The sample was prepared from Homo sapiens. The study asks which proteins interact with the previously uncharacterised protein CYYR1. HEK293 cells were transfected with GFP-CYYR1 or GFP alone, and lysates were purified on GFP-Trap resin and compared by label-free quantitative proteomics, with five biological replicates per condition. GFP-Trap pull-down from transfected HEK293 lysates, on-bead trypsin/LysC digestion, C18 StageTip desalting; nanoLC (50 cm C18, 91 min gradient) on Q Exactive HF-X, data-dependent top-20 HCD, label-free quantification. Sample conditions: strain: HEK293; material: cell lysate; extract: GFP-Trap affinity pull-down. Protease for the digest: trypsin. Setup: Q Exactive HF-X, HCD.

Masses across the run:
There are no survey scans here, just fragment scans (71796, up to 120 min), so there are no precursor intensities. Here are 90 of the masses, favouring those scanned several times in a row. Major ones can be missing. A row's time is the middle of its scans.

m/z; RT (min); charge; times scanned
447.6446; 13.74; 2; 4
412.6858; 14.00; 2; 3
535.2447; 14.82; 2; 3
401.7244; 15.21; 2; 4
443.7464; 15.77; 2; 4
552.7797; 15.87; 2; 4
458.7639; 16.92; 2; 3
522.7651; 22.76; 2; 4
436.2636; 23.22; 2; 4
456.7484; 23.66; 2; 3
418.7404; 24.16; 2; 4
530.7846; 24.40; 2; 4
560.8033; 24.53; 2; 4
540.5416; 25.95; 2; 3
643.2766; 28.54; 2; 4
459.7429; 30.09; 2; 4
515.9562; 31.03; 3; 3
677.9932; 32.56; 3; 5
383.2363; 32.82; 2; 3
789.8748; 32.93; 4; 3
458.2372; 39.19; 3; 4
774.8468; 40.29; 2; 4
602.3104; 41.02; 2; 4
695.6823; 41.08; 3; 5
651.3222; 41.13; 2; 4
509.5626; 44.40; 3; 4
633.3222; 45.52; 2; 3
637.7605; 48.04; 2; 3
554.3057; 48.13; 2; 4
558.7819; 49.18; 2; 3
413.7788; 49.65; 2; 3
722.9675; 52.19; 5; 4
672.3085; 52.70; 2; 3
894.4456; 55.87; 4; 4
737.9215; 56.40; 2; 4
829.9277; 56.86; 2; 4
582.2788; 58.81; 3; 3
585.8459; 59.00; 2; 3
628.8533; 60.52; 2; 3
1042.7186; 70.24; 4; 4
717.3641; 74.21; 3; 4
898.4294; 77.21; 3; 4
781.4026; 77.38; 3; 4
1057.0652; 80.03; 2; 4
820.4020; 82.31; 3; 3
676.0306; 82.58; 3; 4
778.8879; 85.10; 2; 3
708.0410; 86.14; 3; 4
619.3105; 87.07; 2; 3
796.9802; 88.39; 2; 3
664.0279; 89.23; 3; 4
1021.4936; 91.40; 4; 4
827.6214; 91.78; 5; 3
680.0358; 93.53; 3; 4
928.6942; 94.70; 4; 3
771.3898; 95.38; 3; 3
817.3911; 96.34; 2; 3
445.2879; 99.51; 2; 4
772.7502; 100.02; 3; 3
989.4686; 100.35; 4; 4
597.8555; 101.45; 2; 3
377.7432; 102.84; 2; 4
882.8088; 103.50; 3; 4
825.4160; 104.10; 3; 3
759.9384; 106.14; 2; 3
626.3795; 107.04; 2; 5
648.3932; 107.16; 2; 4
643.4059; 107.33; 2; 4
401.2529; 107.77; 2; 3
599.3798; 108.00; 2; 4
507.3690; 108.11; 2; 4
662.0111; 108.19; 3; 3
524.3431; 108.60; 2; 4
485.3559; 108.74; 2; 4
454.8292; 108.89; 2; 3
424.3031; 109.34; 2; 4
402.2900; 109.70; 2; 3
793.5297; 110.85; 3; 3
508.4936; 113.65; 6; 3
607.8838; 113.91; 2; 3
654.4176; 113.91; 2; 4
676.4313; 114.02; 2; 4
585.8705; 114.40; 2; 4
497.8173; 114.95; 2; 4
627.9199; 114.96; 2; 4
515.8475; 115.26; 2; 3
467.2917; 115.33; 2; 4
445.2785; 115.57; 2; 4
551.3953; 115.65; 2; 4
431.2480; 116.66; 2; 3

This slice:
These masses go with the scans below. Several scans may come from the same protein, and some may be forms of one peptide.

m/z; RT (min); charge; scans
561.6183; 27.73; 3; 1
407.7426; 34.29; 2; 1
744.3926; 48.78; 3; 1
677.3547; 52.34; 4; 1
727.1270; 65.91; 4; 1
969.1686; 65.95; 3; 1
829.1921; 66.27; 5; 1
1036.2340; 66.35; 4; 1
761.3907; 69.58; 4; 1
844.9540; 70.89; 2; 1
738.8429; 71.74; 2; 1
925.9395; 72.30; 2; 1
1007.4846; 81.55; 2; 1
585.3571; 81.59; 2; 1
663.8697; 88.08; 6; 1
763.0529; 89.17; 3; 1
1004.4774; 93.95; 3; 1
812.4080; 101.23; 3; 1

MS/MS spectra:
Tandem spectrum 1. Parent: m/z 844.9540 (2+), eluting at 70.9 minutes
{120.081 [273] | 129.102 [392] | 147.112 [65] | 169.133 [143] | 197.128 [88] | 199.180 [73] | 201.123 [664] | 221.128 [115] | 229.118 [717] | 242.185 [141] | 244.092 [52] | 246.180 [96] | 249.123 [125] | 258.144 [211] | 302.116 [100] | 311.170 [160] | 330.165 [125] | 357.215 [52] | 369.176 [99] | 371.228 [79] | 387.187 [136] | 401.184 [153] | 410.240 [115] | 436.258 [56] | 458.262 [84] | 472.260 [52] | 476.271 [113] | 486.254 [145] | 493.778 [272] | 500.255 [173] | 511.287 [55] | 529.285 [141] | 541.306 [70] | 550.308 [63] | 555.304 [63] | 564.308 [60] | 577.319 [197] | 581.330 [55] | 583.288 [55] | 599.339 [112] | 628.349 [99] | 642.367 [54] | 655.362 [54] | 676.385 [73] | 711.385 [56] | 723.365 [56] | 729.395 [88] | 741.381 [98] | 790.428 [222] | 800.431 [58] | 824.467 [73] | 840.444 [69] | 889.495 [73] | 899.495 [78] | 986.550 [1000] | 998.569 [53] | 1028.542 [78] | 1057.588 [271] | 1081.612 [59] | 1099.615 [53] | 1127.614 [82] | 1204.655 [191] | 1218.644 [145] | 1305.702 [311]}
Likeliest peptide: unknown
Several fragments fit a peptide of similar m/z: VETGVLKPGM(ox)VVTFAPVNVTTEVK [z=3] - 147.11 = y_1+; 229.12 = b_2+; 246.18 = y_2+; 330.17 = b_3+; 387.19 = b_4+; 476.27 = y_4+; 486.25 = b_5+; 577.32 = y_5+; 599.34 = b_6+; 676.39 = y_6+; 790.43 = y_7+; 889.50 = y_8+; 986.55 = y_9+; 1028.54 = b_10+; 1057.59 = y_10+; 1127.61 = b_11+; 1204.66 = y_11+; 1305.70 = y_12+

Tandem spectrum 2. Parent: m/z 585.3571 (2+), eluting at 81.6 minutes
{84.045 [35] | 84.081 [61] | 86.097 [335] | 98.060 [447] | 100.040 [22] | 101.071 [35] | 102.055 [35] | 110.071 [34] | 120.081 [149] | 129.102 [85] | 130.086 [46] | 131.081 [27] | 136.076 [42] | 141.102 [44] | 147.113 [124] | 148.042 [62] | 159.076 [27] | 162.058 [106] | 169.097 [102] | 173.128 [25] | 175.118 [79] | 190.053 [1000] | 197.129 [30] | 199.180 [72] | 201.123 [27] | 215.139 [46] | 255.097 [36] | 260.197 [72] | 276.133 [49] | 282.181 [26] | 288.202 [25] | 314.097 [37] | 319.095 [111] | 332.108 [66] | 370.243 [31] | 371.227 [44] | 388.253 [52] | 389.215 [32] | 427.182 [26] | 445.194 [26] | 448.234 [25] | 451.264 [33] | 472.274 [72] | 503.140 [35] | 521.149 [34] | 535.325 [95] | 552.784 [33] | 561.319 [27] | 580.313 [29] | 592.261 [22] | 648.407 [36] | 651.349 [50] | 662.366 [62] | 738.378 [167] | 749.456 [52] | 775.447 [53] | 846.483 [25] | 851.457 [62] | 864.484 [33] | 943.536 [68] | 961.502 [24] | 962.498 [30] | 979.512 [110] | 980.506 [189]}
Likeliest peptide: LLPAITILGCR [99%]
What each peak is: 86.10 = L/I immonium; 175.12 = y_1+; 199.18 = a_2+; 472.27 = y_9++; 943.54 = y_9+; 662.37 = y_6+; 775.45 = y_7+; 561.32 = y_5+; 846.48 = y_8+; 448.23 = y_4+

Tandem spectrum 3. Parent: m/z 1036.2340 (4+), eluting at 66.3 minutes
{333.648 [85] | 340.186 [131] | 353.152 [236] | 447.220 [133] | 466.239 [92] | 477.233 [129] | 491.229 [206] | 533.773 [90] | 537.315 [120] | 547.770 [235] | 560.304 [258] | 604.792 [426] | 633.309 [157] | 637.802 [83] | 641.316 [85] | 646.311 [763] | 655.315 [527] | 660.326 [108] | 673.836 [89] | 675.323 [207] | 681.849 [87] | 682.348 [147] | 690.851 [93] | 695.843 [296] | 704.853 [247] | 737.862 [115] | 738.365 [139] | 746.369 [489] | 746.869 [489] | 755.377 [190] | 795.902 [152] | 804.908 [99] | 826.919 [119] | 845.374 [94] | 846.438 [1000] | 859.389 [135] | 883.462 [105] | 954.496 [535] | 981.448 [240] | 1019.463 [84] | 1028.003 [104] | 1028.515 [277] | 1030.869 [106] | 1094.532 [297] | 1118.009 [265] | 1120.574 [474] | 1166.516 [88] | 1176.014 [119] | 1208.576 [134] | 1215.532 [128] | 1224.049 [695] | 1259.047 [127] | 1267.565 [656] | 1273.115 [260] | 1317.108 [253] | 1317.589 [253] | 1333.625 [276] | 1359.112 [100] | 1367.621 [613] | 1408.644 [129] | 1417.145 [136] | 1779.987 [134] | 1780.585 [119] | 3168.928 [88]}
Likeliest peptide: TNHIGHTGYLNTVTVSPDGSLCASGGKD(-h2o)GQAM(ox)LWDLNEGK [10%]; else TNHIGHTGYLNTVTVSPDGSLCAS(-h2o)GGKDGQAM(ox)LWDLNEGK [10%]; else TNHIGHTGYLNTVTVSPDGS(-h2o)LCASGGKDGQAM(ox)LWDLNEGK [10%]
These differ only in where the modification sits.
What each peak is, assuming the first: 646.31 = b_12-H2O++; 1224.05 = y_24++; 1267.57 = y_25++; 1367.62 = y_27++; 655.32 = b_12++; 746.87 = b_14-NH3++; 746.37 = b_14-H2O++; 604.79 = b_11++; 1094.53 = b_10+; 695.84 = b_13-H2O++; 1118.01 = y_22++; 560.30 = y_5+; 1317.11 = y_26++; 704.85 = b_13++; 981.45 = b_9+; 353.15 = b_3+; 547.77 = b_10++; 675.32 = y_6+; 491.23 = b_9++; 755.38 = b_14++; 795.90 = b_15-H2O++; 1417.15 = y_28++; 1208.58 = b_11+; 447.22 = y_4+; 1408.64 = y_28-NH3++; 1215.53 = y_24-NH3++; 1259.05 = y_25-NH3++; 660.33 = b_6+; 1359.11 = y_27-NH3++; 804.91 = b_15++; 845.37 = y_25+++; 466.24 = b_4+; 1166.52 = y_23-H2O++

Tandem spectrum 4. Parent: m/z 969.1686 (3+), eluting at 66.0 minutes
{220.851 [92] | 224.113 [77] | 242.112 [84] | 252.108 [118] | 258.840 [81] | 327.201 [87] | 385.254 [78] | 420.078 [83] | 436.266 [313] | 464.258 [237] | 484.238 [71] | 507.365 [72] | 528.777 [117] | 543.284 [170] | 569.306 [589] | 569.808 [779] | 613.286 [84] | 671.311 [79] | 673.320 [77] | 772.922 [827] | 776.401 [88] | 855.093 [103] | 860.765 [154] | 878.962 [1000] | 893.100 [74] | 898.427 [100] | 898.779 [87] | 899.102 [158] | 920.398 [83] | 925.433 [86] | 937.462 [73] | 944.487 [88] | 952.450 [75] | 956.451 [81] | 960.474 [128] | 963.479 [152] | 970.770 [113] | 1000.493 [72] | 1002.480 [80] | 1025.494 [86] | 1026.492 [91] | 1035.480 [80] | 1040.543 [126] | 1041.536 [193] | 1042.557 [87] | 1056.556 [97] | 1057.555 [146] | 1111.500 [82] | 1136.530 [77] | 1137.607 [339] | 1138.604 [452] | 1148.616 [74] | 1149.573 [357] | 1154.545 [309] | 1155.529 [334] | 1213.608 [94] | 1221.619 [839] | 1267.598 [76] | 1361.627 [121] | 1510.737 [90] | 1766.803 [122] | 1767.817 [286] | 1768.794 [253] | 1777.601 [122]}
Likeliest peptide: IVNHPTMLQDPDVREFLEKEELPR [90%]
What each peak is: 878.96 = y_14++; 1221.62 = y_20++; 772.92 = y_12++; 1149.57 = b_10+; 436.27 = a_4+; 464.26 = b_4+; 963.48 = precursor-NH3+++; 327.20 = b_3+; 385.25 = y_3+; 1000.49 = y_16++

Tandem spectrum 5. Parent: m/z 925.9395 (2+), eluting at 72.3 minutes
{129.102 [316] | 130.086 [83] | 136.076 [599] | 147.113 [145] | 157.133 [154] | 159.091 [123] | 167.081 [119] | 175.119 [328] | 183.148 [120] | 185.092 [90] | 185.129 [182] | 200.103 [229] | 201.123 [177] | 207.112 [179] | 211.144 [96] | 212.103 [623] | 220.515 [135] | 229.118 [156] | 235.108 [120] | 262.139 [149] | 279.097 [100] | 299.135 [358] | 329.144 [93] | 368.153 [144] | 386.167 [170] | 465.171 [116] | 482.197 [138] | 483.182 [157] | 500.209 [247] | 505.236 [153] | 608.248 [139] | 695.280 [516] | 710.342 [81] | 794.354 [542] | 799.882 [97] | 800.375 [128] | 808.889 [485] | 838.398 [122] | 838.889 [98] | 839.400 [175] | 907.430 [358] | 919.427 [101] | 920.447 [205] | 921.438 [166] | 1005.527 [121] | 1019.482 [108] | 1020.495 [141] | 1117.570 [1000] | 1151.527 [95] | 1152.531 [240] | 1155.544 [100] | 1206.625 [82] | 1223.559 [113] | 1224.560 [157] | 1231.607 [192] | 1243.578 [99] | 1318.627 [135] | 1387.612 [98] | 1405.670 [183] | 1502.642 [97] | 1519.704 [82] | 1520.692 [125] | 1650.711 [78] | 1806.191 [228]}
Likeliest peptide: FSPNSSNPIIVSCGWDK [99%]
What each peak is: 1117.57 = y_10+; 794.35 = y_7+; 695.28 = y_6+; 808.89 = y_15++; 907.43 = y_8+; 299.14 = int. SPN; 129.10 = y_1-H2O+; 500.21 = int. PNSSN; 1231.61 = y_11+; 1405.67 = y_13+; 207.11 = a_2+; 386.17 = int. SPNS; 505.24 = y_4+; 262.14 = y_2+; 147.11 = y_1+; 608.25 = y_5+; 1318.63 = y_12+; 800.38 = y_15-NH3++; 159.09 = W immonium; 235.11 = b_2+; 799.88 = y_15-H2O++; 130.09 = y_1-NH3+; 1519.70 = y_14+

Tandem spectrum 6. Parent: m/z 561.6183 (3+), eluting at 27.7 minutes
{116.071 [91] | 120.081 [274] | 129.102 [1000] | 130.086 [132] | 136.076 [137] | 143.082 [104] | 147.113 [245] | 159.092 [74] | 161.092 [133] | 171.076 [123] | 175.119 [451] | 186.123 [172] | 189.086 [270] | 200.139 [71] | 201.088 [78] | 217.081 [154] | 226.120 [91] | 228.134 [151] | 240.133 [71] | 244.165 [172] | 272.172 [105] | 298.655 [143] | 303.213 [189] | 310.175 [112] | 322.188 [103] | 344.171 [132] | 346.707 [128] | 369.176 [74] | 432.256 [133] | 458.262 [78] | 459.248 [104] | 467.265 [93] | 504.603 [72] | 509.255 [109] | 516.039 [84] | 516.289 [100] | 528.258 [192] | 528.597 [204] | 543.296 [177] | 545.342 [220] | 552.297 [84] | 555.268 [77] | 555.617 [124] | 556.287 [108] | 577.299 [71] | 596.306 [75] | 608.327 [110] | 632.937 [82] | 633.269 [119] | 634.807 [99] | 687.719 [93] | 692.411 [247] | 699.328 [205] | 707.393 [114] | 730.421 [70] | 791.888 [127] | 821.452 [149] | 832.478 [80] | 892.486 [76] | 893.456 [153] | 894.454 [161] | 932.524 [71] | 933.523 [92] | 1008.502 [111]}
Likeliest peptide: VGKEDSSSAEFLEKR with an M+1 precursor [99%]
What each peak is: 129.10 = a_2+; 175.12 = y_1+; 120.08 = F immonium; 692.41 = y_5+; 545.34 = y_4+; 699.33 = y_12++; 528.60 = y_14+++ iso1; 528.26 = y_14+++; 303.21 = y_2+; 821.45 = y_6+; 432.26 = y_3+; 346.71 = y_5++; 791.89 = y_14++; 509.26 = y_13+++; 634.81 = y_11++; 892.49 = y_7+; 577.30 = y_10++

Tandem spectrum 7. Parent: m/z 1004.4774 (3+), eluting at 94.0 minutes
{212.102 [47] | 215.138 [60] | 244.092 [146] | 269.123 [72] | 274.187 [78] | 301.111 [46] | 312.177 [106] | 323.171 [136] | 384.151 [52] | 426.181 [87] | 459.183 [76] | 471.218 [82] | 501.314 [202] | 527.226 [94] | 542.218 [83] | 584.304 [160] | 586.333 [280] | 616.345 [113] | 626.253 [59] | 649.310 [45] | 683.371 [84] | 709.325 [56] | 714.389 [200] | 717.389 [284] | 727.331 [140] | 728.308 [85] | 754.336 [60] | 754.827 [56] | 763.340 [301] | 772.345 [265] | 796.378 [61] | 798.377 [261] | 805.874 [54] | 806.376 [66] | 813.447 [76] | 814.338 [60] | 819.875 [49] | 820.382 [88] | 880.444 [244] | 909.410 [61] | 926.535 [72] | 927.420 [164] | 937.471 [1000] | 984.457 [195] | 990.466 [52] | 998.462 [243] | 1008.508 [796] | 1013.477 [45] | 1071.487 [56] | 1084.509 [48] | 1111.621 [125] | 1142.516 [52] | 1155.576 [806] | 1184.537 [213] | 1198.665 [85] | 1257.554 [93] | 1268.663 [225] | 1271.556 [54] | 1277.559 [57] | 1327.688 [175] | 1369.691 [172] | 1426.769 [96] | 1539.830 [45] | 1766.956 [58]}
Likeliest peptide: AEPPQCTSLAWSADGQTLFAGYTDNLVR [99%]
What each peak is: 937.47 = y_8+; 1155.58 = y_10+; 1008.51 = y_9+; 717.39 = y_6+; 880.44 = y_7+; 998.46 = b_10+; 1268.66 = y_11+; 1184.54 = b_11+; 501.31 = y_4+; 1369.69 = y_12+; 927.42 = b_9+; 244.09 = int. ADG; 323.17 = int. PPQ; 616.35 = y_5+; 527.23 = int. PPQCT; 426.18 = int. PPQC; 274.19 = y_2+; 909.41 = b_9-H2O+; 215.14 = int. TL; 814.34 = b_8+; 626.25 = b_6+; 1271.56 = b_12+; 301.11 = int. DGQ

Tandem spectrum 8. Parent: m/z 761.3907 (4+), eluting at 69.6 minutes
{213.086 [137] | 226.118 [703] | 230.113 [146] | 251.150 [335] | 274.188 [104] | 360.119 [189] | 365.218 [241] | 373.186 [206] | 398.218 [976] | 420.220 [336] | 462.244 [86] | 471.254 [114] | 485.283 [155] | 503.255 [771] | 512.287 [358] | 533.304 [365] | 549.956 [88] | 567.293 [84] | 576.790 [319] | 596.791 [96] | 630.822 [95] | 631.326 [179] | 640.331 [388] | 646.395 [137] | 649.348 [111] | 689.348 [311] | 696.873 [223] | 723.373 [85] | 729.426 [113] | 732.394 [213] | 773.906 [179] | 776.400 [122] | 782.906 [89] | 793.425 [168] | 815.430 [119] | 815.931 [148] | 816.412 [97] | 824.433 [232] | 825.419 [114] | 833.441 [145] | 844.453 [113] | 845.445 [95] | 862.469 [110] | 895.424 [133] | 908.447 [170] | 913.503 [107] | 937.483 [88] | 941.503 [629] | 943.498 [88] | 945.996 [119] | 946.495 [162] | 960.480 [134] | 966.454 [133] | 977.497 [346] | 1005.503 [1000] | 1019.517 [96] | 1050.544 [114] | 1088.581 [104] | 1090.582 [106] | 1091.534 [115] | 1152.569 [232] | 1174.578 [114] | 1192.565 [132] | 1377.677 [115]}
Likeliest peptide: GTLKGHNGWVTQIATTPQFPDM(ox)ILSASR [99%]
What each peak is: 1005.50 = y_9+; 503.26 = y_9++; 226.12 = int. PQ; 941.50 = y_9-CH4SO+; 640.33 = b_12++; 533.30 = y_5+; 420.22 = y_4+; 576.79 = y_10++; 689.35 = y_12++; 824.43 = b_16-H2O++; 1152.57 = y_10+; 696.87 = b_13++; 732.39 = b_14++; 373.19 = int. PQF; 773.91 = b_15-H2O++; 631.33 = b_12-H2O++; 908.45 = y_8+; 793.43 = y_7+; 946.50 = y_17++; 230.11 = int. TQ; 833.44 = b_16++; 213.09 = int. PD; 646.40 = y_6+; 776.40 = y_7-NH3+; 946.00 = b_18++; 1377.68 = y_12+; 471.25 = y_9-CH4SO++; 1050.54 = b_10+; 729.43 = y_7-CH4SO+; 844.45 = y_8-CH4SO+; 1088.58 = y_10-CH4SO+; 1019.52 = b_19++; 782.91 = b_15++; 937.48 = b_18-NH3++; 567.29 = b_11-H2O++

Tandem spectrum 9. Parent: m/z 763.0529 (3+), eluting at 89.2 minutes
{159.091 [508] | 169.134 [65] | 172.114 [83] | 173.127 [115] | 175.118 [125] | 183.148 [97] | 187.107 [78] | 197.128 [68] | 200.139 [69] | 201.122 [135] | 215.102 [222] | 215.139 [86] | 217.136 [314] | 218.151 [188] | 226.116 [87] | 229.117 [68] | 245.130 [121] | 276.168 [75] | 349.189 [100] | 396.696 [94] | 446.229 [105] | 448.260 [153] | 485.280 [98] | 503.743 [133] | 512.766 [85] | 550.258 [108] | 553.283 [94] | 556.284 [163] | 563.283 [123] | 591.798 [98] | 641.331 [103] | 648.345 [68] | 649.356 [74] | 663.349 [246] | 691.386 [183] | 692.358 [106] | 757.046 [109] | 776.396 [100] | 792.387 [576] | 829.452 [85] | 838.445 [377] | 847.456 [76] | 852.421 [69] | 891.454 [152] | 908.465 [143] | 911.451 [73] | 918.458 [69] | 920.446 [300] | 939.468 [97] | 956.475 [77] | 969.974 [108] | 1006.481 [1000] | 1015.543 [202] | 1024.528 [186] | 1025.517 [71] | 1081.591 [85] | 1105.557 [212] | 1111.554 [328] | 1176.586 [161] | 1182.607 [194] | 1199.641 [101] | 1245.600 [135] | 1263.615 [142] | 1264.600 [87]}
Likeliest peptide: RYETLEVDVASWFKDVMAK [99%]
What each peak is: 1006.48 = b_8+; 792.39 = b_6+; 159.09 = W immonium; 838.45 = y_7+; 1111.55 = y_9+; 920.45 = b_15++; 663.35 = b_5+; 215.10 = int. VD; 1105.56 = b_9+; 1182.61 = y_10+; 218.15 = y_2+; 1024.53 = y_8+; 691.39 = y_6+; 556.28 = y_9++; 1176.59 = b_10+; 448.26 = y_4+; 891.45 = b_7+; 1263.62 = b_11+; 201.12 = y_2-NH3+; 1245.60 = b_11-H2O+; 503.74 = b_8++; 563.28 = y_5+; 757.05 = precursor-H2O+++; 550.26 = b_4+; 969.97 = b_16++; 446.23 = b_7++; 641.33 = y_11++; 349.19 = y_3+; 591.80 = y_10++; 553.28 = b_9++; 396.70 = b_6++; 215.14 = int. TL; 512.77 = y_8++; 187.11 = int. VD-CO; 276.17 = int. FK; 911.45 = b_15-H2O++; 200.14 = y_2-H2O+; 229.12 = int. EV; 197.13 = int. TL-H2O

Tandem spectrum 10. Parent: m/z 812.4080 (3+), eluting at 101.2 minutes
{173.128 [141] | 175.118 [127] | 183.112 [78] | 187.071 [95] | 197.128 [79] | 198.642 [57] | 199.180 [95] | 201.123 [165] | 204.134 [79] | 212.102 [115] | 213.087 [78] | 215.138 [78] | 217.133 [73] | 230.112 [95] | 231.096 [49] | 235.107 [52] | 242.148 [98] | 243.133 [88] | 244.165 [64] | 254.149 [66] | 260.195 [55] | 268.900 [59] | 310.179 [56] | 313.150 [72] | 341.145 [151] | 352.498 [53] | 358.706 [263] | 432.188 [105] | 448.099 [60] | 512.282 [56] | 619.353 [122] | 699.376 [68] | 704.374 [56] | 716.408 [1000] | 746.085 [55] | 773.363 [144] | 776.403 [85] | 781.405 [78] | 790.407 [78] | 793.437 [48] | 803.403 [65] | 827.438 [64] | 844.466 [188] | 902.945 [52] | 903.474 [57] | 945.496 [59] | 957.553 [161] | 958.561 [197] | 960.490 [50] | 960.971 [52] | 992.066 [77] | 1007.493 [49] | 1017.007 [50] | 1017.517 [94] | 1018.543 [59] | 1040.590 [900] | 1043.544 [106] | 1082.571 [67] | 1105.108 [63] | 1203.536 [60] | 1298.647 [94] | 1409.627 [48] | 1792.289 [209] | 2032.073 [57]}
Likeliest peptide: LSCQPMLSLDDFQLQPPVTFR [90%]
What each peak is: 716.41 = y_6+; 358.71 = y_6++; 844.47 = y_7+; 201.12 = b_2+; 957.55 = y_8+; 773.36 = b_7+; 173.13 = a_2+; 175.12 = y_1+; 619.35 = y_5+; 432.19 = b_4+; 183.11 = b_2-H2O+; 699.38 = y_6-NH3+; 827.44 = y_7-NH3+; 1203.54 = b_11+; 310.18 = y_5++

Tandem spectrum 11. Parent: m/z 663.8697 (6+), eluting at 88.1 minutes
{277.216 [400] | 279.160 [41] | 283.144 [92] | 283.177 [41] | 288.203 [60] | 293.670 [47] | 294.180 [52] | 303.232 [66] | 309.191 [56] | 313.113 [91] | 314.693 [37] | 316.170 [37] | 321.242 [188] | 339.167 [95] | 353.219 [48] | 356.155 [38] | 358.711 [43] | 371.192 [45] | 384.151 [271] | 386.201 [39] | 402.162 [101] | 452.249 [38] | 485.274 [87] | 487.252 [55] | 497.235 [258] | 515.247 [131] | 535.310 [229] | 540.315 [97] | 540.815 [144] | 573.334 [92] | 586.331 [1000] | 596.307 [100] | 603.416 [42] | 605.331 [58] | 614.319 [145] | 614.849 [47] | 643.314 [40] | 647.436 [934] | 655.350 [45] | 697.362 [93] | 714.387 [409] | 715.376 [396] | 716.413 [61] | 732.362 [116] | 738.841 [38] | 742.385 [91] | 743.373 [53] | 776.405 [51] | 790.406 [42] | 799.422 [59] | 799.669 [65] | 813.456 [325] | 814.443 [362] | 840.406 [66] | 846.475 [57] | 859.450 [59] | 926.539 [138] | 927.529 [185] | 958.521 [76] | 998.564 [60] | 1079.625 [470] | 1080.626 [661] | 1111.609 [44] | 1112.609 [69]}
Likeliest peptide: unassigned

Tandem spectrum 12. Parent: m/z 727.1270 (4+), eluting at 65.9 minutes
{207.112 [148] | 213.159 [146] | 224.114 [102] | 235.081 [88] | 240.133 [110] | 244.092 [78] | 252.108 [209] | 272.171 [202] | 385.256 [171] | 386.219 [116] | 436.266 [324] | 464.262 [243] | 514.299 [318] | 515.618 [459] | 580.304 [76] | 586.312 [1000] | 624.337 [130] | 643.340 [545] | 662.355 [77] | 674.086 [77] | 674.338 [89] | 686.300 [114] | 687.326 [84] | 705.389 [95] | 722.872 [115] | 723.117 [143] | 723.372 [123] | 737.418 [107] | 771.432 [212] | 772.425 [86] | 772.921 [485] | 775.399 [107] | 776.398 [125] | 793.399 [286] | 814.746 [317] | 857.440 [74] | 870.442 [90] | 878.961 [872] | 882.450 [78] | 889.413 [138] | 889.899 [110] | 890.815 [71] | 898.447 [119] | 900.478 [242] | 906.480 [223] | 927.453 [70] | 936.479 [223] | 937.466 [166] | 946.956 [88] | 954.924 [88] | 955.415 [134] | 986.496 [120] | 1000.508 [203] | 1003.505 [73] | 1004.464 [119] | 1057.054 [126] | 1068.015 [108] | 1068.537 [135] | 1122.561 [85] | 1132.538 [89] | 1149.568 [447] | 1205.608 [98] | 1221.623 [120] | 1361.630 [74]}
Same neutral mass as scan 4, at another charge and at about the same time. Recurring here: that scan's b_4+, b_10+, y_3+, y_12++, y_14++, y_16++ and y_20++.
Likeliest peptide: IVNHPTMLQDPDVREFLEKEELPR [99%]
What each peak is: 586.31 = y_14+++; 878.96 = y_14++; 643.34 = y_5+; 772.92 = y_12++; 515.62 = y_12+++; 1149.57 = b_10+; 436.27 = a_4+; 514.30 = y_4+; 814.75 = y_20+++; 793.40 = b_7+; 464.26 = b_4+; 900.48 = y_7+; 906.48 = b_8+; 936.48 = y_15++; 771.43 = y_6+; 252.11 = int. NH; 1000.51 = y_16++; 272.17 = y_2+; 385.26 = y_3+; 213.16 = b_2+; 723.12 = precursor-NH3++++ iso1; 1057.05 = y_17++; 723.37 = precursor-NH3++++ iso2; 1221.62 = y_20++; 898.45 = y_22+++; 386.22 = y_6++; 722.87 = precursor-NH3++++; 1068.02 = b_18++; 775.40 = b_7-H2O+; 224.11 = int. NH-CO; 870.44 = y_14-NH3++; 674.34 = y_22++++ iso1; 1132.54 = b_10-NH3+; 946.96 = b_16++; 1122.56 = y_18++; 882.45 = y_7-H2O+; 244.09 = int. QD; 662.36 = b_6+; 674.09 = y_22++++; 1361.63 = b_12+; 1003.51 = b_17++

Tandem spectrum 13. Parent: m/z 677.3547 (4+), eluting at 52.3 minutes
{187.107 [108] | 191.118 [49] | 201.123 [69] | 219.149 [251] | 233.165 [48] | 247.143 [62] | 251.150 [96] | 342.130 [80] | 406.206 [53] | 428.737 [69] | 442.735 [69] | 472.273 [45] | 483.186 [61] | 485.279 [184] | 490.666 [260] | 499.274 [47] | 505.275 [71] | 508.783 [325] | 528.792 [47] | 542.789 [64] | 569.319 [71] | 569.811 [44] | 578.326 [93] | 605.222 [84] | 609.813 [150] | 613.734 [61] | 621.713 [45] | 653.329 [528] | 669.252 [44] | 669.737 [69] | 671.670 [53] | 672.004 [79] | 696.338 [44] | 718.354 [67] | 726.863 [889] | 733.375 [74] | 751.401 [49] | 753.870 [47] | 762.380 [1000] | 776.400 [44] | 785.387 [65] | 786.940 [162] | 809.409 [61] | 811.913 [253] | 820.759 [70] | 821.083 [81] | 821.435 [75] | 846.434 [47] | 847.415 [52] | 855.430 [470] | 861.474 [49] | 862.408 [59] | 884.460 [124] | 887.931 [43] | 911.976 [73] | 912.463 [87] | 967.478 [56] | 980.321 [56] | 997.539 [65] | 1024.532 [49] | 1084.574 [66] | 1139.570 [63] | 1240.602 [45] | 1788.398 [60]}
Likeliest peptide: FVGHTKDVLSVAFSSDNRQIVSGSR [99%]
What each peak is: 762.38 = y_14++; 726.86 = y_13++; 653.33 = y_12++; 855.43 = y_16++; 508.78 = y_9++; 811.91 = y_15++; 219.15 = a_2+; 609.81 = y_11++; 884.46 = b_8+; 187.11 = int. SV; 911.98 = y_17++; 505.28 = y_5+; 820.76 = y_23+++; 201.12 = int. LS; 442.74 = b_8++; 718.35 = y_13-NH3++; 1084.57 = b_10+; 785.39 = b_7+; 997.54 = b_9+; 542.79 = b_10++; 247.14 = b_2+; 406.21 = y_4+; 846.43 = y_16-H2O++; 499.27 = b_9++; 753.87 = y_14-NH3++

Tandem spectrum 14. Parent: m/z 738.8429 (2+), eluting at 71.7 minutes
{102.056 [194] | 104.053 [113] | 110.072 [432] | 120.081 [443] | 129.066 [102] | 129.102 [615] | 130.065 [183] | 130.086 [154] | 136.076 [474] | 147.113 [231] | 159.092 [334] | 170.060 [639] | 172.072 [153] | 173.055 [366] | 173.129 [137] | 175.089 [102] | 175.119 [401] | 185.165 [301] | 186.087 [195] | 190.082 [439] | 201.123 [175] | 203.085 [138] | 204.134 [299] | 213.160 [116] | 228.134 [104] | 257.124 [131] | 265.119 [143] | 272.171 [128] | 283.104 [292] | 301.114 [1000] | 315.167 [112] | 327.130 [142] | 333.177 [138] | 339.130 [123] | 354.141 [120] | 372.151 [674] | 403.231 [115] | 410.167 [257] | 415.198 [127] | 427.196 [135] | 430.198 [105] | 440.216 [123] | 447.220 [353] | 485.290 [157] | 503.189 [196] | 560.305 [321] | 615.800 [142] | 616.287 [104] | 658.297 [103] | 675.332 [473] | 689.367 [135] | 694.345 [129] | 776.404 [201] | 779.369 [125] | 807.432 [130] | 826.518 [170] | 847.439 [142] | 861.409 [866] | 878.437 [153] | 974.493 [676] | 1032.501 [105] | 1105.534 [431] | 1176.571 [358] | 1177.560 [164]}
Likeliest peptide: DGQAMLWDLNEGK [99%]
What each peak is: 301.11 = b_3+; 861.41 = y_7+; 974.49 = y_8+; 372.15 = b_4+; 129.10 = y_1-H2O+; 675.33 = y_6+; 1105.53 = y_9+; 173.06 = b_2+; 1176.57 = y_10+; 447.22 = y_4+; 159.09 = W immonium; 560.31 = y_5+; 204.13 = y_2+; 283.10 = b_3-H2O+; 147.11 = y_1+; 503.19 = b_5+; 186.09 = int. GQ; 102.06 = E immonium; 130.09 = y_1-NH3+; 333.18 = y_3+; 203.09 = int. AM; 257.12 = int. GQA; 415.20 = int. LWD; 354.14 = b_4-H2O+; 104.05 = M immonium; 315.17 = y_3-H2O+; 430.20 = y_4-NH3+; 228.13 = int. LN; 175.09 = int. AM-CO

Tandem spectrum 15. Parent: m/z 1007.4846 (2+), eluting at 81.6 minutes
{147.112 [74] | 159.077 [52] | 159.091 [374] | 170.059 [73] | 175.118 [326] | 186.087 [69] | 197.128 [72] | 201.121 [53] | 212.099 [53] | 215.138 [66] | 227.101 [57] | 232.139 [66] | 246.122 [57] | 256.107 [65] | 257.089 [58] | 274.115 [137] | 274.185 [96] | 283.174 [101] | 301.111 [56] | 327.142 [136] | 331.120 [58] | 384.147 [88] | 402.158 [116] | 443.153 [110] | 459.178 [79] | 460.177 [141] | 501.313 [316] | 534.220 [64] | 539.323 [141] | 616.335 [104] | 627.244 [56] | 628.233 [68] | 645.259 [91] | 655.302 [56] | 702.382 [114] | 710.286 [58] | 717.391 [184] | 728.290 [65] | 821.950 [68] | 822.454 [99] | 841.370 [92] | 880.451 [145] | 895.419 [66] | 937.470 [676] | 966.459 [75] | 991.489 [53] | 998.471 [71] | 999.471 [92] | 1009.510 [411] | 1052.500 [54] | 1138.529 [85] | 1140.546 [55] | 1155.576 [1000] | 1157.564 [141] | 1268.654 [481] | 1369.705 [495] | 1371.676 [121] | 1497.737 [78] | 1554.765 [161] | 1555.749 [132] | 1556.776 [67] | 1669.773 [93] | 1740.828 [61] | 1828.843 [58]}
Against scan 7, this peptide measures about 997.46 Da lighter. Recurring here: scan 7's y_4+, y_5+, y_6+, y_7+, y_8+, y_10+, y_11+ and y_12+.
Likeliest peptide: WSADGQTLFAGYTDNLVR [99%]
What each peak is: 1155.58 = y_10+; 937.47 = y_8+; 1369.71 = y_12+; 1268.65 = y_11+; 159.09 = W immonium; 175.12 = y_1+; 501.31 = y_4+; 717.39 = y_6+; 1554.77 = y_14+; 880.45 = y_7+; 460.18 = b_4+; 274.12 = b_2+; 327.14 = b_3-H2O+; 402.16 = int. DGQT; 616.34 = y_5+; 274.19 = y_2+; 841.37 = b_8-H2O+; 645.26 = b_6+; 1138.53 = y_10-NH3+; 1497.74 = y_13+; 197.13 = int. TL-H2O; 998.47 = precursor-H2O++; 186.09 = int. GQ; 628.23 = b_6-NH3+; 215.14 = int. TL; 728.29 = b_7-H2O+; 256.11 = b_2-H2O+; 1740.83 = y_16+; 331.12 = int. TDN; 246.12 = a_2+; 301.11 = int. DGQ; 627.24 = b_6-H2O+; 991.49 = y_9-NH3+; 159.08 = int. SA

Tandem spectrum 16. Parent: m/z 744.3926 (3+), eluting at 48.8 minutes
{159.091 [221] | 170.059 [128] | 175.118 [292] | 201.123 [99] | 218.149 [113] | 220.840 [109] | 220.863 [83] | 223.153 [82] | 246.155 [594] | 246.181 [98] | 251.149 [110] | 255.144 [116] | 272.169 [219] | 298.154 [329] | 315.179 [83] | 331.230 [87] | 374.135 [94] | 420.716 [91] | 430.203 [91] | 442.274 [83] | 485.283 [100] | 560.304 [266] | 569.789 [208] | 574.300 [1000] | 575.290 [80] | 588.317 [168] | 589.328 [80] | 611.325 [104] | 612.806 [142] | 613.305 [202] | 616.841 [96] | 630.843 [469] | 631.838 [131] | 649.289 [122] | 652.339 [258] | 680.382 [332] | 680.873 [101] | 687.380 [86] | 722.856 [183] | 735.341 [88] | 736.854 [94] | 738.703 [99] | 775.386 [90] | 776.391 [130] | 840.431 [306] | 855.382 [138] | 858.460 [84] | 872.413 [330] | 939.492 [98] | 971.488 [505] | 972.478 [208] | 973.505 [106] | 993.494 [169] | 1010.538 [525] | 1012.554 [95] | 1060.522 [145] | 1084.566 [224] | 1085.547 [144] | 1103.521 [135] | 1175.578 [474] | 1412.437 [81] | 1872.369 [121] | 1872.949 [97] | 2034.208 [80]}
Likeliest peptide: RNVQLNDVAHLVQPSQADAR [90%]
What each peak is: 574.30 = b_10++; 246.16 = y_2+; 1010.54 = b_9+; 971.49 = y_9+; 630.84 = b_11++; 680.38 = b_12++; 872.41 = y_8+; 840.43 = b_7+; 175.12 = y_1+; 1084.57 = y_10+; 993.49 = b_18++; 855.38 = y_8-NH3+; 251.15 = int. HL; 611.33 = y_11++; 738.70 = precursor-NH3+++; 939.49 = b_8+; 420.72 = b_7++; 687.38 = y_13-H2O++; 858.46 = y_16-H2O++; 223.15 = int. HL-CO

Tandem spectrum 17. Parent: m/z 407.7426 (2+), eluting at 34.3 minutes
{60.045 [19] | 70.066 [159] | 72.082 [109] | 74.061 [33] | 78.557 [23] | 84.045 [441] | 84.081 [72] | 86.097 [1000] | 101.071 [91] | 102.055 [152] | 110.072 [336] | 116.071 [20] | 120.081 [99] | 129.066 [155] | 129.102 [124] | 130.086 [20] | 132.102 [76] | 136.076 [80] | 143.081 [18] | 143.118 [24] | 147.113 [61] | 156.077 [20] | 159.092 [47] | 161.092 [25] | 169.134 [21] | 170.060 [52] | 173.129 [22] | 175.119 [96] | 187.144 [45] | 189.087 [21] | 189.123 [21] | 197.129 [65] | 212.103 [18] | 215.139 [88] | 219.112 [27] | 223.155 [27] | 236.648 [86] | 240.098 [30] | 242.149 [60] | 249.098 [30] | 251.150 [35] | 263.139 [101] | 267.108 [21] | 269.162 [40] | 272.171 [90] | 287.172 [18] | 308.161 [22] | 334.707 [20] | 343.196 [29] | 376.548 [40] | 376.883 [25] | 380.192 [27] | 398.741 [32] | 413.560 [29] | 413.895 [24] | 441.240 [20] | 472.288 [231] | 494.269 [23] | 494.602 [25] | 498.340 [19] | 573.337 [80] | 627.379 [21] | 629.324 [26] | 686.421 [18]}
Likeliest peptide: GALTPSIR [90%]
What each peak is: 86.10 = L/I immonium; 472.29 = y_4+; 70.07 = P immonium; 129.07 = b_2+; 175.12 = y_1+; 101.07 = a_2+; 215.14 = int. LT; 236.65 = y_4++; 573.34 = y_5+; 197.13 = int. LT-H2O; 242.15 = b_3+; 187.14 = int. LT-CO; 74.06 = T immonium; 398.74 = precursor-H2O++; 343.20 = b_4+; 334.71 = y_6-H2O++; 60.05 = S immonium; 287.17 = y_5++; 686.42 = y_6+

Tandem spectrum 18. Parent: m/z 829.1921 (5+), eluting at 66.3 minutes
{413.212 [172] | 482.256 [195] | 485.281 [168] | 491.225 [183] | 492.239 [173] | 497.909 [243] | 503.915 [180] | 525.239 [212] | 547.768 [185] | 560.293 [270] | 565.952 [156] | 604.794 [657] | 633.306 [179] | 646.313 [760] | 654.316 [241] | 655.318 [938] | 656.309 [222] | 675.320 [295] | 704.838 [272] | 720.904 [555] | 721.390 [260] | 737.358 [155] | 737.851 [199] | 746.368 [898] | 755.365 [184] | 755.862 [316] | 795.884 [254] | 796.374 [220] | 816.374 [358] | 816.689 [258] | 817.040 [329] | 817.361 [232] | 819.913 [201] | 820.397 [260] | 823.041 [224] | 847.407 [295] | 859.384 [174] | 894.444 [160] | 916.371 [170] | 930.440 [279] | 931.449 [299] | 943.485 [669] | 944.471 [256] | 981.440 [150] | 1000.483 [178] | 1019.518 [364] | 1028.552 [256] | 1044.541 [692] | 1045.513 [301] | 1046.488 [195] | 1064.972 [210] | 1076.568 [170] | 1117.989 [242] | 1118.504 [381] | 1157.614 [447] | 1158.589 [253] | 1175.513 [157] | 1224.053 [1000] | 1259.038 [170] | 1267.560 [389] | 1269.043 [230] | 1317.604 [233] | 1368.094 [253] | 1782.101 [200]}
Likeliest peptide: TNHIGHTGYLNTVTVSPDGSLCASGGKD(-h2o)GQAM(ox)LWDLNEGK [10%]; else TNHIGHTGYLNTVTVSPDGSLCAS(-h2o)GGKDGQAM(ox)LWDLNEGK [10%]; else TNHIGHTGYLNTVTVSPDGS(-h2o)LCASGGKDGQAM(ox)LWDLNEGK [10%]
These differ only in where the modification sits.
What each peak is, assuming the first: 1224.05 = y_24++; 655.32 = b_12++; 746.37 = b_14-H2O++; 646.31 = b_12-H2O++; 604.79 = b_11++; 1267.56 = y_25++; 816.37 = y_24+++; 755.86 = b_14++ iso1; 675.32 = y_6+; 847.41 = b_26+++; 704.84 = b_13++; 560.29 = y_5+; 795.88 = b_15-H2O++; 1117.99 = y_22++; 547.77 = b_10++; 755.37 = b_14++; 491.23 = b_9++; 503.92 = b_14+++; 492.24 = int. YLNT; 1259.04 = y_25-NH3++; 1175.51 = y_23++; 565.95 = b_16+++; 981.44 = b_9+

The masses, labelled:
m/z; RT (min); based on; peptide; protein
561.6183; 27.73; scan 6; VGKEDSSSAEFLEKR with an M+1 precursor; SNX1
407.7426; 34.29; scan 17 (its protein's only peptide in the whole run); GALTPSIR; SIAH2 (rests on one peptide)
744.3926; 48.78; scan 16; RNVQLNDVAHLVQPSQADAR; TRMT1
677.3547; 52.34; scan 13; FVGHTKDVLSVAFSSDNRQIVSGSR; RACK1
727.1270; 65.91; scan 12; IVNHPTMLQDPDVREFLEKEELPR; SNX1
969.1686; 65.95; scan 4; IVNHPTMLQDPDVREFLEKEELPR; SNX1
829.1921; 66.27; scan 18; TNHIGHTGYLNTVTVSPDGSLCASGGKD(-h2o)GQAM(ox)LWDLNEGK (only a guess); RACK1, if the peptide is right
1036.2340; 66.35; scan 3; TNHIGHTGYLNTVTVSPDGSLCASGGKD(-h2o)GQAM(ox)LWDLNEGK (only a guess); RACK1, if the peptide is right
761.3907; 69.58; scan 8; GTLKGHNGWVTQIATTPQFPDM(ox)ILSASR; RACK1
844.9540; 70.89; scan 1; no label; -
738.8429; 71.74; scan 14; DGQAMLWDLNEGK; RACK1
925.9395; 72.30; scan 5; FSPNSSNPIIVSCGWDK; RACK1
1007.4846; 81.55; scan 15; WSADGQTLFAGYTDNLVR; RACK1
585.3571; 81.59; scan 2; LLPAITILGCR; GMPPA
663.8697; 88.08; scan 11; no label; -
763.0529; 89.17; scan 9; RYETLEVDVASWFKDVMAK; MAP2K7
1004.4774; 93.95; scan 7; AEPPQCTSLAWSADGQTLFAGYTDNLVR; RACK1
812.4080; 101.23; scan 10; LSCQPMLSLDDFQLQPPVTFR; NPM3

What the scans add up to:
- Scans 4, 6 and 12: 2 peptides of Sorting nexin-1 (SNX1, Q13596). These scans cover residues 224-238 and 249-272 of its 522 residues.
- Scans 5, 7, 8, 13, 14 and 15: 6 peptides of Small ribosomal subunit protein RACK1 (RACK1, P63244). These scans cover residues 9-36, 101-125, 156-172, 213-225 and 281-308 of its 317 residues. Scans 3 and 18 may belong here too.